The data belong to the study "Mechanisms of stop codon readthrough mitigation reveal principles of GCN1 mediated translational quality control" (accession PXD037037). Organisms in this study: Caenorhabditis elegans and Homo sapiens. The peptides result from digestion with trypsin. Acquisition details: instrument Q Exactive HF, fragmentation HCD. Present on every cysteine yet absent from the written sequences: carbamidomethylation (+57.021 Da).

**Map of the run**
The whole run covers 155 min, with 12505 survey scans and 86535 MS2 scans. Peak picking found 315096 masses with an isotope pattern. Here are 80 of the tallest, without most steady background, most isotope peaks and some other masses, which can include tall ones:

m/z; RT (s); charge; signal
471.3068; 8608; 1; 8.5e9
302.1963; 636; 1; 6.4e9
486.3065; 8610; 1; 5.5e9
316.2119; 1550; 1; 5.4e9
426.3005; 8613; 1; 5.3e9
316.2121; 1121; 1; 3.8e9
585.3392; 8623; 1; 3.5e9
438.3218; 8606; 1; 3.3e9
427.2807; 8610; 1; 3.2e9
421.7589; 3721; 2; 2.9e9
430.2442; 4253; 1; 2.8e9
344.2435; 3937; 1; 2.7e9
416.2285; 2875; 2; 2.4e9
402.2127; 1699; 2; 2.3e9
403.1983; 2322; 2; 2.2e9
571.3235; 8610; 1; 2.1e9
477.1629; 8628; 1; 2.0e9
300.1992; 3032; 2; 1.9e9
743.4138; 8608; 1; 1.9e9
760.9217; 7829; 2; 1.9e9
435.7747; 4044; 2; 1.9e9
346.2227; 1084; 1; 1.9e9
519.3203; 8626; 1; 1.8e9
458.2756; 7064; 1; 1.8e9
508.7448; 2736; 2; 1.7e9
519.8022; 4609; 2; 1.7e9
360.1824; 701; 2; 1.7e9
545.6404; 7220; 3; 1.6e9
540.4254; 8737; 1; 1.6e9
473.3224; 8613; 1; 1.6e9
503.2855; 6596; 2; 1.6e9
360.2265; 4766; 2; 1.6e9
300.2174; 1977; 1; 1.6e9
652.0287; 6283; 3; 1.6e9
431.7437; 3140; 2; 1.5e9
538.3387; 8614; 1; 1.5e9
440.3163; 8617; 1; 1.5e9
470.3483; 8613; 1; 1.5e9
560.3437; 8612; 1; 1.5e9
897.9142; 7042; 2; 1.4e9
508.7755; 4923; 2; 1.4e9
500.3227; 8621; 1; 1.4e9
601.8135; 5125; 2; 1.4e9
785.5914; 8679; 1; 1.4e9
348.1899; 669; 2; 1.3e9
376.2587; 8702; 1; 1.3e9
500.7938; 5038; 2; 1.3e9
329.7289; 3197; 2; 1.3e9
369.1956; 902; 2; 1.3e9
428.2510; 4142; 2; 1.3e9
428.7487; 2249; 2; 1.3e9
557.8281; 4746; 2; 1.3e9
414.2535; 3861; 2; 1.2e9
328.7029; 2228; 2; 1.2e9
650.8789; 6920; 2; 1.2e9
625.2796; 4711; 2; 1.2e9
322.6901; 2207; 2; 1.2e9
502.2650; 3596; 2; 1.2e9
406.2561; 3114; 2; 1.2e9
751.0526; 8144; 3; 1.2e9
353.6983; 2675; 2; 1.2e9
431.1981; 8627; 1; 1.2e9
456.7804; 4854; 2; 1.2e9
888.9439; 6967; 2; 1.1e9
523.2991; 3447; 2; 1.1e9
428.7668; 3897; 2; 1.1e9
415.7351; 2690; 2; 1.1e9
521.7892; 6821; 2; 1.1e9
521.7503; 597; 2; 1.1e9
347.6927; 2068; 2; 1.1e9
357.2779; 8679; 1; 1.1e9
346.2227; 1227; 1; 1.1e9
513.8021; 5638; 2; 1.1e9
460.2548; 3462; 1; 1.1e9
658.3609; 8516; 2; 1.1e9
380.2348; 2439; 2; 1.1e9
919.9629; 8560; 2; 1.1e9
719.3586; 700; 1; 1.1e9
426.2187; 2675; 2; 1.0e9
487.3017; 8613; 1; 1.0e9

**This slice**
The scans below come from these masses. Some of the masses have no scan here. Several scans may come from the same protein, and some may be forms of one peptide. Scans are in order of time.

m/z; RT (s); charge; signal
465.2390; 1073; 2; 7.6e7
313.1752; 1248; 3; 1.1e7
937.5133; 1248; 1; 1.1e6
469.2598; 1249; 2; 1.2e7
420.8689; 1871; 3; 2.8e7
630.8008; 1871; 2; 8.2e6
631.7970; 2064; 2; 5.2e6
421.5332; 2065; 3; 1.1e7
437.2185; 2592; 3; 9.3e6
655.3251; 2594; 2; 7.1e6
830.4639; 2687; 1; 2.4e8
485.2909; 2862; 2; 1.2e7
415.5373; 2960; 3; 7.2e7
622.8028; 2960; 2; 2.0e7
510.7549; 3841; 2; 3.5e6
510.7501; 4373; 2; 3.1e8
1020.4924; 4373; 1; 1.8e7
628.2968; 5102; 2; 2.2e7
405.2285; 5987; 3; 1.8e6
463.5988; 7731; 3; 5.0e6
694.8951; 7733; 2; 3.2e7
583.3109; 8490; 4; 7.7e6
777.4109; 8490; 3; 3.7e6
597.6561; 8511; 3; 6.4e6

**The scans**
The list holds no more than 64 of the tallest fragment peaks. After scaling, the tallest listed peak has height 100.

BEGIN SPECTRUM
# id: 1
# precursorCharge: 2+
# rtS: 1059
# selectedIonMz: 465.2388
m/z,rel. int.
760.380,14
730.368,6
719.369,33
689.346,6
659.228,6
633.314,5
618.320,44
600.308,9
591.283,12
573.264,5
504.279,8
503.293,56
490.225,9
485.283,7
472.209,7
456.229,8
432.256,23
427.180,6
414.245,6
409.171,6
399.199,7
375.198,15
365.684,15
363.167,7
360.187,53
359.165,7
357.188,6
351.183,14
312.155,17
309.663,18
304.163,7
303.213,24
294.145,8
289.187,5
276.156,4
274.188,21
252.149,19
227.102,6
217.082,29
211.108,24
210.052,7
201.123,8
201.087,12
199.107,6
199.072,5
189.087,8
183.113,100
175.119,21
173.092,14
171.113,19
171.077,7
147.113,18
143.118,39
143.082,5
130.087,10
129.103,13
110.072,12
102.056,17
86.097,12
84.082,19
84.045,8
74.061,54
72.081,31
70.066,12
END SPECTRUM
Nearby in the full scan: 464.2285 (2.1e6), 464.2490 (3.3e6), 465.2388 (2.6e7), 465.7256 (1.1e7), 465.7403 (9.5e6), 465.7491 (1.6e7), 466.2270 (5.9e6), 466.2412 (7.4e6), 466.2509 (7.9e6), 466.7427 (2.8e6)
Peptide matches:
#1 [Gln->pyro-Glu]-QVTDAERK (confident)
Source protein: Large ribosomal subunit protein eL13 (rpl-13, P91128)
Marked peaks:
| m/z | ion |
|---|---|
| 147.113 | y1 |
| 303.213 | y2 |
| 432.256 | y3 |
| 503.293 | y4 |
| 252.149 | y4++ |
| 618.320 | y5 |
| 309.663 | y5++ |
| 719.369 | y6 |
| 360.187 | y6++ |
| 211.108 | b2 |
| 312.155 | b3 |
| 427.180 | b4 |
| 129.103 | y1-H2O |
| 130.087 | y1-NH3 |
| 414.245 | y3-H2O |
| 485.283 | y4-H2O |
| 600.308 | y5-H2O |
| 351.183 | y6-H2O++ |
| 294.145 | b3-H2O |
| 409.171 | b4-H2O |
| 84.045 | a1 |
| 183.113 | a2 |
| 456.229 | precursor-H2O++ |
| 173.092 | AE-CO internal |
| 189.087 | TD-CO internal |
| 199.072 | TD-H2O internal |
| 201.087 | AE internal |
| 201.123 | VT internal |
| 217.082 | TD internal |
| 357.188 | AER internal |
| 72.081 | imm(V) |
| 74.061 | imm(T) |
| 84.082 | imm(K-NH3) |
| 102.056 | imm(E) |

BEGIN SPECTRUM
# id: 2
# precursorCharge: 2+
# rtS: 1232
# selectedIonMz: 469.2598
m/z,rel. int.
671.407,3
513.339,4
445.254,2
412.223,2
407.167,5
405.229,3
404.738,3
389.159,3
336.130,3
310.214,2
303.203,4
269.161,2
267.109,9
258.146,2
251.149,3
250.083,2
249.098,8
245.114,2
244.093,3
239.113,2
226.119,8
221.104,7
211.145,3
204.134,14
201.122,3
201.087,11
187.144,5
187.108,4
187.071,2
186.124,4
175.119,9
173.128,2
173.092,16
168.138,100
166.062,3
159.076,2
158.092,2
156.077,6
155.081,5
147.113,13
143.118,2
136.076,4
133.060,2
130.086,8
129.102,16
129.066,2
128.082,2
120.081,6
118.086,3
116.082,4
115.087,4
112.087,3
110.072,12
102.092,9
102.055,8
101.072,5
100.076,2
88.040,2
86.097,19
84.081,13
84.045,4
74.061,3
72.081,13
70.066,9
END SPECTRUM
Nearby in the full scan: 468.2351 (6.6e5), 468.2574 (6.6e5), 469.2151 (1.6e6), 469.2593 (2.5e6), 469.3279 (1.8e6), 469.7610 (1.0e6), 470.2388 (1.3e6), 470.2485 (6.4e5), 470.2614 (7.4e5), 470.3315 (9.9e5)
Peptide matches:
#1 EHSAPLVGK (confident)
Source protein: Probable protein disulfide-isomerase A4 (C14B9.2, P34329)
Marked peaks:
| m/z | ion |
|---|---|
| 147.113 | y1 |
| 204.134 | y2 |
| 303.203 | y3 |
| 513.339 | y5 |
| 671.407 | y7 |
| 404.738 | y8++ |
| 267.109 | b2 |
| 129.102 | y1-H2O |
| 130.086 | y1-NH3 |
| 186.124 | y2-H2O |
| 187.108 | y2-NH3 |
| 249.098 | b2-H2O |
| 336.130 | b3-H2O |
| 407.167 | b4-H2O |
| 102.055 | a1 |
| 239.113 | a2 |
| 310.214 | PLV internal |
| 70.066 | imm(P) |
| 72.081 | imm(V) |
| 84.045 | imm(E-H2O) |
| 84.081 | imm(K-NH3) |
| 86.097 | imm(L/I) |
| 110.072 | imm(H) |

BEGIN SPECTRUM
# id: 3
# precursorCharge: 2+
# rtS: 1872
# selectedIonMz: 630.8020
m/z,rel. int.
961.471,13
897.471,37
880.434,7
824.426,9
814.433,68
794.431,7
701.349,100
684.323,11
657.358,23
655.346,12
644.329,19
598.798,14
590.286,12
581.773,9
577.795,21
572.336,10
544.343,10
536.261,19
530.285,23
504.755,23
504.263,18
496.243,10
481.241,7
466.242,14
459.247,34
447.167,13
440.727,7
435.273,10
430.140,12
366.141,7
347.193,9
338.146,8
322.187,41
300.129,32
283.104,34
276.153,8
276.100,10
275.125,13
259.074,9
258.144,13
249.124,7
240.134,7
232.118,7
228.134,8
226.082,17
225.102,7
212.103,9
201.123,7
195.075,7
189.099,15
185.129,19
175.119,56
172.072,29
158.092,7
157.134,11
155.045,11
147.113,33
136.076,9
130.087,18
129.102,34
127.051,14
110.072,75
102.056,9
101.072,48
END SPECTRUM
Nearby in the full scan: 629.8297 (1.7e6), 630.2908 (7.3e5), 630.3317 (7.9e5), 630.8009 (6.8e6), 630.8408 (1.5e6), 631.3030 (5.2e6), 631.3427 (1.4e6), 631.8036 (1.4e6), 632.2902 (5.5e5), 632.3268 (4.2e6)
Peptide matches:
#1 GNQM[Oxidation]LGNAHFR (confident)
Source protein: Large ribosomal subunit protein eL13 (rpl-13, P91128)
Marked peaks:
| m/z | ion |
|---|---|
| 175.119 | y1 |
| 322.187 | y2 |
| 459.247 | y3 |
| 530.285 | y4 |
| 644.329 | y5 |
| 701.349 | y6 |
| 814.433 | y7 |
| 961.471 | y8 |
| 481.241 | y8++ |
| 172.072 | b2 |
| 300.129 | b3 |
| 447.167 | b4 |
| 158.092 | y1-NH3 |
| 684.323 | y6-NH3 |
| 897.471 | y8-CH4SO |
| 155.045 | b2-NH3 |
| 283.104 | b3-NH3 |
| 430.140 | b4-NH3 |
| 598.798 | precursor-CH4SO++ |
| 276.100 | QM[Oxidation] internal |
| 101.072 | imm(Q) |
| 110.072 | imm(H) |

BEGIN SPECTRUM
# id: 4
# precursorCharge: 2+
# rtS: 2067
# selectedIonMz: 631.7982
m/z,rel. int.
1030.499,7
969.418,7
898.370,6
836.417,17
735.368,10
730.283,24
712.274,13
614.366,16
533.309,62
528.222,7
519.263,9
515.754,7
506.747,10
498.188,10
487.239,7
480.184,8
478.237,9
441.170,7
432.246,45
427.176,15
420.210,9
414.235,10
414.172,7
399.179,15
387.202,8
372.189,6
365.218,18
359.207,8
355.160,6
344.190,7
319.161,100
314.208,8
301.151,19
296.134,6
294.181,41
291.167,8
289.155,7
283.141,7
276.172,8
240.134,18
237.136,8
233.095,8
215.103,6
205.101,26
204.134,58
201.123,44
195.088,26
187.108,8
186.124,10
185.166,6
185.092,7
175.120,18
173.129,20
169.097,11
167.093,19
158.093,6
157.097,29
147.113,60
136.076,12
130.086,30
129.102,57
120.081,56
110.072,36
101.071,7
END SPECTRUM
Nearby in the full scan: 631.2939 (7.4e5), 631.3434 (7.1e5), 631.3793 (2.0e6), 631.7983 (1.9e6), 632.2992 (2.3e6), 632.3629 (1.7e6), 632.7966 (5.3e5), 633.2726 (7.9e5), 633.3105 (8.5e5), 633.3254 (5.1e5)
Peptide matches:
#1 TMGHTSDPAAFK (confident)
Source protein: Probable protein disulfide-isomerase A4 (C14B9.2, P34329)
Marked peaks:
| m/z | ion |
|---|---|
| 147.113 | y1 |
| 294.181 | y2 |
| 365.218 | y3 |
| 533.309 | y5 |
| 735.368 | y7 |
| 836.417 | y8 |
| 487.239 | y9++ |
| 1030.499 | y10 |
| 515.754 | y10++ |
| 233.095 | b2 |
| 427.176 | b4 |
| 528.222 | b5 |
| 730.283 | b7 |
| 414.172 | b8++ |
| 898.370 | b9 |
| 969.418 | b10 |
| 129.102 | y1-H2O |
| 130.086 | y1-NH3 |
| 276.172 | y2-H2O |
| 478.237 | y9-H2O++ |
| 506.747 | y10-H2O++ |
| 712.274 | b7-H2O |
| 205.101 | a2 |
| 399.179 | a4 |
| 167.093 | GH-CO internal |
| 169.097 | PA internal |
| 195.088 | GH internal |
| 240.134 | PAA internal |
| 296.134 | GHT internal |
| 355.160 | DPAA internal |
| 387.202 | PAAF internal |
| 441.170 | HTSD internal |
| 110.072 | imm(H) |
| 120.081 | imm(F) |

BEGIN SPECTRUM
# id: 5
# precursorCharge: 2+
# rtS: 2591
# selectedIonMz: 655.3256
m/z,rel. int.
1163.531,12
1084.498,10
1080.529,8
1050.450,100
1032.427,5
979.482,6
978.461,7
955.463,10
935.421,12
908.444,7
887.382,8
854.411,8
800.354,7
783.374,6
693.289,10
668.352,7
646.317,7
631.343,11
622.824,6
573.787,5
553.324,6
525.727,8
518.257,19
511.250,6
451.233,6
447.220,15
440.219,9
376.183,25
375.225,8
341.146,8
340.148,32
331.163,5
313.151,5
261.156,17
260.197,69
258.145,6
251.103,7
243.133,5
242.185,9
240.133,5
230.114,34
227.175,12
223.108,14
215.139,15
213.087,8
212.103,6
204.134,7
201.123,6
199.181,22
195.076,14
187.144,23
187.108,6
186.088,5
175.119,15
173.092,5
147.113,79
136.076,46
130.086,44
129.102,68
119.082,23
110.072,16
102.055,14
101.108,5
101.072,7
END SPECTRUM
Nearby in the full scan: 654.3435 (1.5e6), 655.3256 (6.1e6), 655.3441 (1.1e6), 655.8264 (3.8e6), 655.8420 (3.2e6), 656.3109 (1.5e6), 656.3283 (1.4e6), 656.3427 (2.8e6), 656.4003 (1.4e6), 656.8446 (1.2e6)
Peptide matches:
#1 YSGNRDLEDLK (confident)
Source protein: Probable protein disulfide-isomerase A4 (C14B9.2, P34329)
Marked peaks:
| m/z | ion |
|---|---|
| 147.113 | y1 |
| 260.197 | y2 |
| 375.225 | y3 |
| 573.787 | y10++ |
| 251.103 | b2 |
| 693.289 | b6 |
| 935.421 | b8 |
| 1050.450 | b9 |
| 525.727 | b9++ |
| 1163.531 | b10 |
| 129.102 | y1-H2O |
| 130.086 | y1-NH3 |
| 242.185 | y2-H2O |
| 223.108 | a2 |
| 646.317 | precursor-H2O++ |
| 215.139 | LE-CO internal |
| 243.133 | LE internal |
| 101.108 | imm(K) |
| 102.055 | imm(E) |
| 136.076 | imm(Y) |
Apparently also in the isolation window: ILETADDIHQR [z=2] - y1 175.119, b2 227.175, y4 553.324, y5 668.352, y6 783.374, y7 854.411, y8 955.463, y9 1084.498

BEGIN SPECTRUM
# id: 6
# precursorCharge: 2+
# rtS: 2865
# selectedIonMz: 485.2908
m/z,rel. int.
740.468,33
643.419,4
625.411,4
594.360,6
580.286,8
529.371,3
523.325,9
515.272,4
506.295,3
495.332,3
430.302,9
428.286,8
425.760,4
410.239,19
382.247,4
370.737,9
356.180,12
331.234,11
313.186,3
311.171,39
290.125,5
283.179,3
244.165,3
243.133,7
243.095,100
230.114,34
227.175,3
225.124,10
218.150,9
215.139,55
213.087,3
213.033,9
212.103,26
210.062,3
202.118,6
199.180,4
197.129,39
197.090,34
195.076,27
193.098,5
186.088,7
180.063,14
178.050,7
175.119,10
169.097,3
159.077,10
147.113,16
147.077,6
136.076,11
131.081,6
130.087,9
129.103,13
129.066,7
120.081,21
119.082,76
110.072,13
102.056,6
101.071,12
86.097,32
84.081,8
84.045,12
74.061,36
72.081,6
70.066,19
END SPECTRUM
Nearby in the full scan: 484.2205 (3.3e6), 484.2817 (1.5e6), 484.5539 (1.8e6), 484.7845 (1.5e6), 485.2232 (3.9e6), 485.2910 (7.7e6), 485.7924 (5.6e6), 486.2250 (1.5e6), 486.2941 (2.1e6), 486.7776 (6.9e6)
Peptide matches:
#1 TQPNVVLAK (confident)
Source protein: Probable protein disulfide-isomerase A4 (C14B9.2, P34329)
Marked peaks:
| m/z | ion |
|---|---|
| 147.113 | y1 |
| 218.150 | y2 |
| 331.234 | y3 |
| 430.302 | y4 |
| 529.371 | y5 |
| 643.419 | y6 |
| 740.468 | y7 |
| 370.737 | y7++ |
| 230.114 | b2 |
| 129.103 | y1-H2O |
| 130.087 | y1-NH3 |
| 212.103 | b2-H2O |
| 213.087 | b2-NH3 |
| 74.061 | a1 |
| 202.118 | a2 |
| 311.171 | PNV internal |
| 313.186 | NVV internal |
| 410.239 | PNVV internal |
| 523.325 | PNVVL internal |
| 594.360 | PNVVLA internal |
| 70.066 | imm(P) |
| 72.081 | imm(V) |
| 84.045 | imm(Q-NH3) |
| 84.081 | imm(K-NH3) |
| 86.097 | imm(L/I) |
| 101.071 | imm(Q) |

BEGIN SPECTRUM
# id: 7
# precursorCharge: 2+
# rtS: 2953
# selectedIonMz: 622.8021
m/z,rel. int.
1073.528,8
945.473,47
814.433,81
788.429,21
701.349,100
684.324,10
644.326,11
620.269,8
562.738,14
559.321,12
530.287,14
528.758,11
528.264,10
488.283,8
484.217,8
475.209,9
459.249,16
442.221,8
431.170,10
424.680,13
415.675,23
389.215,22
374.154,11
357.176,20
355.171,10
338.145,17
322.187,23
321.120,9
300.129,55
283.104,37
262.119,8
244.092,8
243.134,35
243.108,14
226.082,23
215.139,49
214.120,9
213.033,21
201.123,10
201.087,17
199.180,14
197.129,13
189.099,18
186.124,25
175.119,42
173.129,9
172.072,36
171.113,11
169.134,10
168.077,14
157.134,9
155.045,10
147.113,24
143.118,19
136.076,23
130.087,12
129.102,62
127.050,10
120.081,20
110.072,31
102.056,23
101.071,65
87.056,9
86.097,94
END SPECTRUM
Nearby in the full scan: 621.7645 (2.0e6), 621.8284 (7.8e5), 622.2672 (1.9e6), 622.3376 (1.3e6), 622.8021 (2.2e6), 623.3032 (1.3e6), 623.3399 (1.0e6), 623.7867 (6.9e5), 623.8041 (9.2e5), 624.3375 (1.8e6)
Against scan 3, the neutral mass is about 16.00 Da lighter. Recurring here: scan 3's b3, y1, y2, y3, y4, y5, y6 and y7. Moved by the same mass: that scan's b4 to 431.170, y8 to 945.473.
Peptide matches:
#1 GNQMLGNAHFR (confident)
Source protein: Large ribosomal subunit protein eL13 (rpl-13, P91128)
Marked peaks:
| m/z | ion |
|---|---|
| 175.119 | y1 |
| 322.187 | y2 |
| 459.249 | y3 |
| 530.287 | y4 |
| 644.326 | y5 |
| 701.349 | y6 |
| 814.433 | y7 |
| 945.473 | y8 |
| 1073.528 | y9 |
| 172.072 | b2 |
| 300.129 | b3 |
| 431.170 | b4 |
| 442.221 | y3-NH3 |
| 684.324 | y6-NH3 |
| 528.758 | y9-NH3++ |
| 155.045 | b2-NH3 |
| 283.104 | b3-NH3 |
| 143.118 | LG-CO internal |
| 171.113 | LG internal |
| 243.108 | NQ internal |
| 86.097 | imm(L/I) |
| 87.056 | imm(N) |
| 101.071 | imm(Q) |
| 110.072 | imm(H) |
| 120.081 | imm(F) |

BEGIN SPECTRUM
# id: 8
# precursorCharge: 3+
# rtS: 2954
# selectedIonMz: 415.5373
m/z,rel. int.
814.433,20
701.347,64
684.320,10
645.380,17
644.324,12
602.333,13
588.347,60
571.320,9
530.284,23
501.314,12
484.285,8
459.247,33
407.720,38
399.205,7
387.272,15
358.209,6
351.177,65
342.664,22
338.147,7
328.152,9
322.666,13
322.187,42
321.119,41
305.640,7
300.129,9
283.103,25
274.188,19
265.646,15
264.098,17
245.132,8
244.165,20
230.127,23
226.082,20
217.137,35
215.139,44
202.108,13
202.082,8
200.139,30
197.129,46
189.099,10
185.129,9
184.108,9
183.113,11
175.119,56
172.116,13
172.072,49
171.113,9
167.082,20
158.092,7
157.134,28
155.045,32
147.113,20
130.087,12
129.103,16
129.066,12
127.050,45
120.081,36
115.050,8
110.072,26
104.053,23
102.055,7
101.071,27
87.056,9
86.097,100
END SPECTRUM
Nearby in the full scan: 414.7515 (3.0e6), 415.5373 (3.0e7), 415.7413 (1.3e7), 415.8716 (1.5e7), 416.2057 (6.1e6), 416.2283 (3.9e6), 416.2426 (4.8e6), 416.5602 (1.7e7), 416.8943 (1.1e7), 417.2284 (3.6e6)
The same neutral mass as scan 7, in a different charge state and at about the same time. The peaks in common include scan 7's b3, y1, y2, y3, y4, y5, y6 and y7.
Peptide matches:
#1 GNQMLGNAHFR (confident)
Source protein: Large ribosomal subunit protein eL13 (rpl-13, P91128)
Marked peaks:
| m/z | ion |
|---|---|
| 175.119 | y1 |
| 322.187 | y2 |
| 459.247 | y3 |
| 230.127 | y3++ |
| 530.284 | y4 |
| 265.646 | y4++ |
| 644.324 | y5 |
| 322.666 | y5++ |
| 701.347 | y6 |
| 351.177 | y6++ |
| 814.433 | y7 |
| 407.720 | y7++ |
| 172.072 | b2 |
| 300.129 | b3 |
| 158.092 | y1-NH3 |
| 684.320 | y6-NH3 |
| 342.664 | y6-NH3++ |
| 399.205 | y7-NH3++ |
| 155.045 | b2-NH3 |
| 283.103 | b3-NH3 |
| 171.113 | LG internal |
| 217.137 | ML-CO internal |
| 245.132 | ML internal |
| 86.097 | imm(L/I) |
| 87.056 | imm(N) |
| 101.071 | imm(Q) |
| 104.053 | imm(M) |
| 110.072 | imm(H) |
| 120.081 | imm(F) |

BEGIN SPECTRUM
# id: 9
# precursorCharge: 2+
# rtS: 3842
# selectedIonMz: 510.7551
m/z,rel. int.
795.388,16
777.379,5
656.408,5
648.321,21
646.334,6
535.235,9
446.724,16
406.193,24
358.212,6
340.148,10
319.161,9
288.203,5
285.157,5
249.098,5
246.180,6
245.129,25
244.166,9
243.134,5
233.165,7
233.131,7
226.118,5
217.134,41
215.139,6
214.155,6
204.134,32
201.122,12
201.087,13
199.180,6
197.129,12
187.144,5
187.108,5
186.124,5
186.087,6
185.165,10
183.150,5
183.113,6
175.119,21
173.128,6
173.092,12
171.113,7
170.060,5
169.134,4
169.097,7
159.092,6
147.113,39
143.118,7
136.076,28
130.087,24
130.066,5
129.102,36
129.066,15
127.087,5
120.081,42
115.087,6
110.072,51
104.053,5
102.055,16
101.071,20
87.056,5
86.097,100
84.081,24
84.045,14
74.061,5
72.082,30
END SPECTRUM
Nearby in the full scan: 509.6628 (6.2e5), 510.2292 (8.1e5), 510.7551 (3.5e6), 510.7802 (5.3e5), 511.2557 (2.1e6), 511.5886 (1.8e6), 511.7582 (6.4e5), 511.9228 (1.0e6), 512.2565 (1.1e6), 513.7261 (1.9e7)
Peptide matches:
#1 GAPFLESN[Deamidated]GK (confident)
Source protein: Carboxylesterase type B domain-containing protein (cest-9.1, Q93254)
Marked peaks:
| m/z | ion |
|---|---|
| 147.113 | y1 |
| 204.134 | y2 |
| 319.161 | y3 |
| 406.193 | y4 |
| 535.235 | y5 |
| 648.321 | y6 |
| 795.388 | y7 |
| 446.724 | y8++ |
| 129.066 | b2 |
| 226.118 | b3 |
| 129.102 | y1-H2O |
| 130.087 | y1-NH3 |
| 186.124 | y2-H2O |
| 187.108 | y2-NH3 |
| 777.379 | y7-H2O |
| 101.071 | a2 |
| 169.097 | AP internal |
| 215.139 | LE-CO internal |
| 217.134 | PF-CO internal |
| 243.134 | LE internal |
| 245.129 | PF internal |
| 358.212 | PFL internal |
| 84.045 | imm(E-H2O) |
| 84.081 | imm(K-NH3) |
| 86.097 | imm(L/I) |
| 102.055 | imm(E) |
| 120.081 | imm(F) |

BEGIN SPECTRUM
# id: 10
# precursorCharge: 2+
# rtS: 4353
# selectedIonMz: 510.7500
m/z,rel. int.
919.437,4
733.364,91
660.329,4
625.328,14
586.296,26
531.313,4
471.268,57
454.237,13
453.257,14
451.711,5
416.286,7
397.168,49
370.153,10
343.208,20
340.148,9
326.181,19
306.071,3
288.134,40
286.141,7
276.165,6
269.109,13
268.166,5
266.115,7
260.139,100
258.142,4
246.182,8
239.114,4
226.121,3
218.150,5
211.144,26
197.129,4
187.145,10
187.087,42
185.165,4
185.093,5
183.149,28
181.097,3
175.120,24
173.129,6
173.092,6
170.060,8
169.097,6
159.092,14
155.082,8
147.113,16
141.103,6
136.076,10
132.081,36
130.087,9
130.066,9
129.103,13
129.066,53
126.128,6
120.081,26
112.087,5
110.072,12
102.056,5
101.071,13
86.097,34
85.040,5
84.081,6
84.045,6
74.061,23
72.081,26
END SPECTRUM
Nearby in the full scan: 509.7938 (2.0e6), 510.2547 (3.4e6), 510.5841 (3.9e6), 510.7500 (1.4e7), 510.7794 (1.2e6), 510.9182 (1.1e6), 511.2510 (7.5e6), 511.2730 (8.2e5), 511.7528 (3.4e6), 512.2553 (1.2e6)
Peptide matches:
#1 TWFDQPAR (confident)
Source protein: Large ribosomal subunit protein eL13 (rpl-13, P91128)
Marked peaks:
| m/z | ion |
|---|---|
| 175.120 | y1 |
| 343.208 | y3 |
| 471.268 | y4 |
| 586.296 | y5 |
| 733.364 | y6 |
| 919.437 | y7 |
| 288.134 | b2 |
| 326.181 | y3-NH3 |
| 453.257 | y4-H2O |
| 454.237 | y4-NH3 |
| 451.711 | y7-NH3++ |
| 74.061 | a1 |
| 260.139 | a2 |
| 141.103 | PA-CO internal |
| 169.097 | PA internal |
| 226.121 | QP internal |
| 84.045 | imm(Q-NH3) |
| 101.071 | imm(Q) |
| 112.087 | imm(R-NH3) |
| 120.081 | imm(F) |
| 159.092 | imm(W) |

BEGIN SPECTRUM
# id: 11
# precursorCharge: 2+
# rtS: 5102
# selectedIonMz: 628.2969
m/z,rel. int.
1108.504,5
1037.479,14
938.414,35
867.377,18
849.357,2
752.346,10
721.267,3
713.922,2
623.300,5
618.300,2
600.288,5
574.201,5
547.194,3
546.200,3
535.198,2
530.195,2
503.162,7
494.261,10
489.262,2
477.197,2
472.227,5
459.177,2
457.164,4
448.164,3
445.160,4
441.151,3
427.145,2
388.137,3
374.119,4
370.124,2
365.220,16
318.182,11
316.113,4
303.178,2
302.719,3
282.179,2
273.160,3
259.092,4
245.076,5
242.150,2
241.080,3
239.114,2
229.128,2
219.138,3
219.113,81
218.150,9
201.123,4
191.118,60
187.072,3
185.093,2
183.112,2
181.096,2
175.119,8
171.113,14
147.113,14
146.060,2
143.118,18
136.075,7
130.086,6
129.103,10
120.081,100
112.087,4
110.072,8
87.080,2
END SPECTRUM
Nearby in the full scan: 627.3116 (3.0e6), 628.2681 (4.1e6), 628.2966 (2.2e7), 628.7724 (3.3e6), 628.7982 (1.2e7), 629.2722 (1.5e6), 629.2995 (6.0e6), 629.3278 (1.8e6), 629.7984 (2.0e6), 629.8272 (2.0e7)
Peptide matches:
#1 FAVADEEEFAK (confident)
Source protein: Probable protein disulfide-isomerase A4 (C14B9.2, P34329)
Marked peaks:
| m/z | ion |
|---|---|
| 147.113 | y1 |
| 218.150 | y2 |
| 365.220 | y3 |
| 494.261 | y4 |
| 623.300 | y5 |
| 752.346 | y6 |
| 867.377 | y7 |
| 938.414 | y8 |
| 1037.479 | y9 |
| 219.113 | b2 |
| 318.182 | b3 |
| 129.103 | y1-H2O |
| 130.086 | y1-NH3 |
| 201.123 | y2-NH3 |
| 849.357 | y7-H2O |
| 191.118 | a2 |
| 143.118 | AV-CO internal |
| 171.113 | AV internal |
| 187.072 | AD internal |
| 241.080 | EE-H2O internal |
| 242.150 | AVA internal |
| 245.076 | DE internal |
| 259.092 | EE internal |
| 316.113 | ADE internal |
| 370.124 | EEE-H2O internal |
| 374.119 | DEE internal |
| 388.137 | EEE internal |
| 445.160 | ADEE internal |
| 477.197 | EEFA internal |
| 503.162 | DEEE internal |
| 120.081 | imm(F) |

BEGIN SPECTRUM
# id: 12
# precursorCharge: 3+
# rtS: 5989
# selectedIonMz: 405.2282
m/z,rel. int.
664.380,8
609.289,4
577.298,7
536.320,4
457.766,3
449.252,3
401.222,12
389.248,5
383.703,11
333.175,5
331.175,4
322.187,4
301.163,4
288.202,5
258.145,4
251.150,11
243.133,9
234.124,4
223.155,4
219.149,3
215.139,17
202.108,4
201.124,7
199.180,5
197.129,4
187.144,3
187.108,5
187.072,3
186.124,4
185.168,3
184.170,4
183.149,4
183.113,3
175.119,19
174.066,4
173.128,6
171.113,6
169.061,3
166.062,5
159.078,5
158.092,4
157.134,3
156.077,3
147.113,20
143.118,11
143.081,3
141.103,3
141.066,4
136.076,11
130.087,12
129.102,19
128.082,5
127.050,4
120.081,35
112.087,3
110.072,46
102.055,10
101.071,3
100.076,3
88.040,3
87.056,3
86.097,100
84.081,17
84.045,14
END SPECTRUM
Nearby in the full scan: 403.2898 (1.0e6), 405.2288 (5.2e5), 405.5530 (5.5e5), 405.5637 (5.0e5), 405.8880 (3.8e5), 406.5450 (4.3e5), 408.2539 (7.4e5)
Peptide matches:
#1 EGLLHQFTLR (confident)
Source protein: Large ribosomal subunit protein bL19m (mrpl-19, Q95Y83)
Marked peaks:
| m/z | ion |
|---|---|
| 175.119 | y1 |
| 288.202 | y2 |
| 389.248 | y3 |
| 536.320 | y4 |
| 664.380 | y5 |
| 401.222 | y6++ |
| 457.766 | y7++ |
| 187.072 | b2 |
| 158.092 | y1-NH3 |
| 186.124 | y3-H2O++ |
| 449.252 | y7-NH3++ |
| 169.061 | b2-H2O |
| 102.055 | a1 |
| 159.078 | a2 |
| 143.118 | GL-CO internal |
| 171.113 | GL internal |
| 187.144 | TL-CO internal |
| 197.129 | TL-H2O internal |
| 215.139 | TL internal |
| 223.155 | LH-CO internal |
| 251.150 | LH internal |
| 84.045 | imm(E-H2O) |
| 86.097 | imm(L/I) |
| 101.071 | imm(Q) |
| 110.072 | imm(H) |
| 112.087 | imm(R-NH3) |
| 120.081 | imm(F) |

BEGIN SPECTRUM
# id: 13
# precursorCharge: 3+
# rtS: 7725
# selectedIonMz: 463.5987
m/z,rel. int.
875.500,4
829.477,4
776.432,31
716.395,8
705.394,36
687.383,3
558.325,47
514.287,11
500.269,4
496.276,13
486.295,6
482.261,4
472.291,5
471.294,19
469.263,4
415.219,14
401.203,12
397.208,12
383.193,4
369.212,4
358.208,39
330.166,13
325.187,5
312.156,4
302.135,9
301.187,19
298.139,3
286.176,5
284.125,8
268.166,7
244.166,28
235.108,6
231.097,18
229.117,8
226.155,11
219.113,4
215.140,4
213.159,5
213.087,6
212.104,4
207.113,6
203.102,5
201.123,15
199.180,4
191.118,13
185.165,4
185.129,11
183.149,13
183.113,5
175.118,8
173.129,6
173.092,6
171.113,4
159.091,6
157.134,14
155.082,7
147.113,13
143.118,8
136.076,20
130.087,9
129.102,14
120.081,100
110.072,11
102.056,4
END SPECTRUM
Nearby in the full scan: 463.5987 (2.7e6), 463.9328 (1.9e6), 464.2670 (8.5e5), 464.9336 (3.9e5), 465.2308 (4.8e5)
Peptide matches:
#1 LATEVVAFSLGGPK (confident)
Source protein: Electron transfer flavoprotein subunit beta (etfb-1, Q9TXI4)
Marked peaks:
| m/z | ion |
|---|---|
| 147.113 | y1 |
| 244.166 | y2 |
| 301.187 | y3 |
| 358.208 | y4 |
| 471.294 | y5 |
| 558.325 | y6 |
| 705.394 | y7 |
| 776.432 | y8 |
| 875.500 | y9 |
| 185.129 | b2 |
| 286.176 | b3 |
| 415.219 | b4 |
| 514.287 | b5 |
| 129.102 | y1-H2O |
| 130.087 | y1-NH3 |
| 226.155 | y2-H2O |
| 687.383 | y7-H2O |
| 268.166 | b3-H2O |
| 397.208 | b4-H2O |
| 496.276 | b5-H2O |
| 157.134 | a2 |
| 486.295 | a5 |
| 143.118 | VA-CO internal |
| 155.082 | GP internal |
| 171.113 | VA internal |
| 173.092 | AT internal |
| 173.129 | SL-CO internal |
| 183.113 | SL-H2O internal |
| 191.118 | AF-CO internal |
| 201.123 | SL internal |
| 203.102 | TE-CO internal |
| 207.113 | FS-CO internal |
| 212.104 | GGP internal |
| 213.087 | TE-H2O internal |
| 219.113 | AF internal |
| 229.117 | EV internal |
| 231.097 | TE internal |
| 235.108 | FS internal |
| 284.125 | ATE-H2O internal |
| 302.135 | ATE internal |
| 312.156 | TEV-H2O internal |
| 325.187 | LGGP internal |
| 330.166 | TEV internal |
| 401.203 | ATEV internal |
| 102.056 | imm(E) |
| 120.081 | imm(F) |

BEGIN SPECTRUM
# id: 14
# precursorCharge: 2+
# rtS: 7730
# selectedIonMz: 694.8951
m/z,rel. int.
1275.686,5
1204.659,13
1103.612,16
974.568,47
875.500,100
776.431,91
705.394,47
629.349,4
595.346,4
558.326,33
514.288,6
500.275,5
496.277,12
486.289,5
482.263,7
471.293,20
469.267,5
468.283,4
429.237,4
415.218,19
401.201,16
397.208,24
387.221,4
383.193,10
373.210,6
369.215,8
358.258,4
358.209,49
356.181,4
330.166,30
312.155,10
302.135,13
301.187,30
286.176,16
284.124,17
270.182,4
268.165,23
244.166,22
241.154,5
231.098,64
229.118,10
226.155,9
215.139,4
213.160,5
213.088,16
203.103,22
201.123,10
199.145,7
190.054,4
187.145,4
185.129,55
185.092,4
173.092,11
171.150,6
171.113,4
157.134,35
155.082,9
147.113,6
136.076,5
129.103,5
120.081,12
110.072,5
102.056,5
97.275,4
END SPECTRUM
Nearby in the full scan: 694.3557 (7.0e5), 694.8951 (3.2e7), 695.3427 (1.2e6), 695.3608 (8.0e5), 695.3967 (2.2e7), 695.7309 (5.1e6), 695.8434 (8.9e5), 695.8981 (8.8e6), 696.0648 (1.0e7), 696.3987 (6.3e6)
Same neutral mass as scan 13, in a different charge state and at about the same time. Recurring here: that scan's y2, y3, y4, y5, y6, y7, y8 and y9.
Peptide matches:
#1 LATEVVAFSLGGPK (confident)
Source protein: Electron transfer flavoprotein subunit beta (etfb-1, Q9TXI4)
Marked peaks:
| m/z | ion |
|---|---|
| 147.113 | y1 |
| 244.166 | y2 |
| 301.187 | y3 |
| 358.209 | y4 |
| 471.293 | y5 |
| 558.326 | y6 |
| 705.394 | y7 |
| 776.431 | y8 |
| 875.500 | y9 |
| 974.568 | y10 |
| 1103.612 | y11 |
| 1204.659 | y12 |
| 1275.686 | y13 |
| 185.129 | b2 |
| 286.176 | b3 |
| 415.218 | b4 |
| 514.288 | b5 |
| 129.103 | y1-H2O |
| 226.155 | y2-H2O |
| 629.349 | y13-H2O++ |
| 268.165 | b3-H2O |
| 397.208 | b4-H2O |
| 496.277 | b5-H2O |
| 595.346 | b6-H2O |
| 157.134 | a2 |
| 387.221 | a4 |
| 486.289 | a5 |
| 155.082 | GP internal |
| 171.113 | VA internal |
| 171.150 | VV-CO internal |
| 173.092 | AT internal |
| 199.145 | VV internal |
| 201.123 | SL internal |
| 203.103 | TE-CO internal |
| 213.088 | TE-H2O internal |
| 229.118 | EV internal |
| 231.098 | TE internal |
| 270.182 | VVA internal |
| 284.124 | ATE-H2O internal |
| 302.135 | ATE internal |
| 312.155 | TEV-H2O internal |
| 330.166 | TEV internal |
| 401.201 | ATEV internal |
| 429.237 | TEVV internal |
| 102.056 | imm(E) |
| 120.081 | imm(F) |

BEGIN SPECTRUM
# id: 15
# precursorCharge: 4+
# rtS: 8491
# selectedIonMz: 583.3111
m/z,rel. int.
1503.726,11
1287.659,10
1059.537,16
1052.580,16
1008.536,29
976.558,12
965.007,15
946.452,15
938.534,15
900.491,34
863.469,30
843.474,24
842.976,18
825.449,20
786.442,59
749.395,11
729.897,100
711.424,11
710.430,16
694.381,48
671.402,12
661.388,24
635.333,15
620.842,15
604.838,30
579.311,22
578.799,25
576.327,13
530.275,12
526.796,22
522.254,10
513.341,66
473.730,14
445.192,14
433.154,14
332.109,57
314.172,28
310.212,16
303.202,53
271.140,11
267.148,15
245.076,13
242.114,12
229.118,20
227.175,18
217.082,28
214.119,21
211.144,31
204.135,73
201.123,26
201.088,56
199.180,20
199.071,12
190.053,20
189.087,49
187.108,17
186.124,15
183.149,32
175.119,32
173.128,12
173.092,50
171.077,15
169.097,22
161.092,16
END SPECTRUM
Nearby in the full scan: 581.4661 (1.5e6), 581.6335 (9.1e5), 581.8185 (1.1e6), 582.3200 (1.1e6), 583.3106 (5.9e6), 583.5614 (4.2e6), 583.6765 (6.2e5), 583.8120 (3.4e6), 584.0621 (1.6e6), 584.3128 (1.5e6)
Against scan 2, this peptide measures about 1392.71 Da heavier. The peaks in common include that scan's y2, y3, y5 and y7.
Peptide matches:
#1 AAATSEDLLAFFREHSAPLVGK (confident)
Source protein: Probable protein disulfide-isomerase A4 (C14B9.2, P34329)
Marked peaks:
| m/z | ion |
|---|---|
| 204.135 | y2 |
| 303.202 | y3 |
| 513.341 | y5 |
| 671.402 | y7 |
| 620.842 | y11++ |
| 694.381 | y12++ |
| 729.897 | y13++ |
| 786.442 | y14++ |
| 842.976 | y15++ |
| 900.491 | y16++ |
| 965.007 | y17++ |
| 1008.536 | y18++ |
| 214.119 | b3 |
| 187.108 | y2-NH3 |
| 186.124 | a3 |
| 578.799 | precursor-H2O++++ |
| 310.212 | PLV internal |
| 332.109 | SED internal |
| 433.154 | TSED internal |
| 445.192 | SEDL internal |
| 843.474 | y15++ isotope |

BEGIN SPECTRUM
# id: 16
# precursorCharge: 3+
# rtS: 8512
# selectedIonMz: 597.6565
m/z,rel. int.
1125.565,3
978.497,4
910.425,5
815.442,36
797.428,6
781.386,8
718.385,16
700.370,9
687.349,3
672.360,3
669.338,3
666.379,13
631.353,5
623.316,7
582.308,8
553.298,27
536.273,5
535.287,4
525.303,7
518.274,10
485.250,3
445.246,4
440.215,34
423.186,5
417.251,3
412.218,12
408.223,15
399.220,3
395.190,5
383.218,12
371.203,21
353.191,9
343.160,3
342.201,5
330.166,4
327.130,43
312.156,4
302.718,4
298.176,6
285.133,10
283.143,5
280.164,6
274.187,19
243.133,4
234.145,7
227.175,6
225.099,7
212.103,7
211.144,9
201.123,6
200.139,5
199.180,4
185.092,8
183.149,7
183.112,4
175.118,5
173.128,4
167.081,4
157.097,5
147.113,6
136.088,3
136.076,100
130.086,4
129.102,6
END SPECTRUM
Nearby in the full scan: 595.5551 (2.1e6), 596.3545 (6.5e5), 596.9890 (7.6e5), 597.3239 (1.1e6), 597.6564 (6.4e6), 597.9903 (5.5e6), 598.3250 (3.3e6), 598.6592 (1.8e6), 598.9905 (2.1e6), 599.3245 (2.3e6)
Peptide matches:
#1 PNDIIIFYPSLFHSK (confident)
Source protein: Probable protein disulfide-isomerase A4 (C14B9.2, P34329)
Marked peaks:
| m/z | ion |
|---|---|
| 147.113 | y1 |
| 234.145 | y2 |
| 371.203 | y3 |
| 518.274 | y4 |
| 631.353 | y5 |
| 718.385 | y6 |
| 815.442 | y7 |
| 408.223 | y7++ |
| 978.497 | y8 |
| 1125.565 | y9 |
| 212.103 | b2 |
| 327.130 | b3 |
| 440.215 | b4 |
| 553.298 | b5 |
| 666.379 | b6 |
| 129.102 | y1-H2O |
| 130.086 | y1-NH3 |
| 353.191 | y3-H2O |
| 700.370 | y6-H2O |
| 797.428 | y7-H2O |
| 399.220 | y7-H2O++ |
| 423.186 | b4-NH3 |
| 535.287 | b5-H2O |
| 536.273 | b5-NH3 |
| 412.218 | a4 |
| 525.303 | a5 |
| 157.097 | PS-CO internal |
| 167.081 | PS-H2O internal |
| 173.128 | SL-CO internal |
| 183.112 | SL-H2O internal |
| 185.092 | PS internal |
| 199.180 | II-CO internal |
| 201.123 | SL internal |
| 225.099 | HS internal |
| 227.175 | II internal |
| 280.164 | PSL-H2O internal |
| 285.133 | FH internal |
| 298.176 | PSL internal |
| 342.201 | DII internal |
| 343.160 | NDI internal |
| 445.246 | PSLF internal |
| 485.250 | SLFH internal |
| 669.338 | PSLFHS internal |
| 136.076 | imm(Y) |

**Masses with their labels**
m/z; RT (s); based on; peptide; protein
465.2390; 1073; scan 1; [Gln->pyro-Glu]-QVTDAERK; rpl-13
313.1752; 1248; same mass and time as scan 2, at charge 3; EHSAPLVGK; C14B9.2
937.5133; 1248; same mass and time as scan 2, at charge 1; EHSAPLVGK; C14B9.2
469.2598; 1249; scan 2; EHSAPLVGK; C14B9.2
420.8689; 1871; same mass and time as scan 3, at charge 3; GNQM[Oxidation]LGNAHFR; rpl-13
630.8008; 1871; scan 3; GNQM[Oxidation]LGNAHFR; rpl-13
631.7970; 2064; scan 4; TMGHTSDPAAFK; C14B9.2
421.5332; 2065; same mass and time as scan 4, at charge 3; TMGHTSDPAAFK; C14B9.2
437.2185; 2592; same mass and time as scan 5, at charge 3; YSGNRDLEDLK; C14B9.2
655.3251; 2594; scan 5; YSGNRDLEDLK; C14B9.2
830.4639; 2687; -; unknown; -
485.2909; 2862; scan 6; TQPNVVLAK; C14B9.2
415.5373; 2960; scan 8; GNQMLGNAHFR; rpl-13
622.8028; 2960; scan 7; GNQMLGNAHFR; rpl-13
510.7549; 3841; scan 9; GAPFLESN[Deamidated]GK; cest-9.1
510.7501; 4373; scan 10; TWFDQPAR; rpl-13
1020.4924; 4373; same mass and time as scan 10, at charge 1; TWFDQPAR; rpl-13
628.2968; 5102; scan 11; FAVADEEEFAK; C14B9.2
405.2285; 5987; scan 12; EGLLHQFTLR; mrpl-19
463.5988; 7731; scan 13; LATEVVAFSLGGPK; etfb-1
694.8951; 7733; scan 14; LATEVVAFSLGGPK; etfb-1
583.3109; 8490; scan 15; AAATSEDLLAFFREHSAPLVGK; C14B9.2
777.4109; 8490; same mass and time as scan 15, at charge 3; AAATSEDLLAFFREHSAPLVGK; C14B9.2
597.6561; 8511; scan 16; PNDIIIFYPSLFHSK; C14B9.2

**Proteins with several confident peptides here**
- Scans 1, 3, 7, 8 and 10: 3 peptides of Large ribosomal subunit protein eL13 (rpl-13, P91128). These scans cover residues 5-15, 24-31 and 168-175 of its 207 residues.
- Scans 2, 4, 5, 6, 11, 15 and 16: 7 peptides of Probable protein disulfide-isomerase A4 (C14B9.2, P34329). These scans cover residues 305-316, 322-336, 347-368, 421-431, 549-557 and 591-601 of its 618 residues.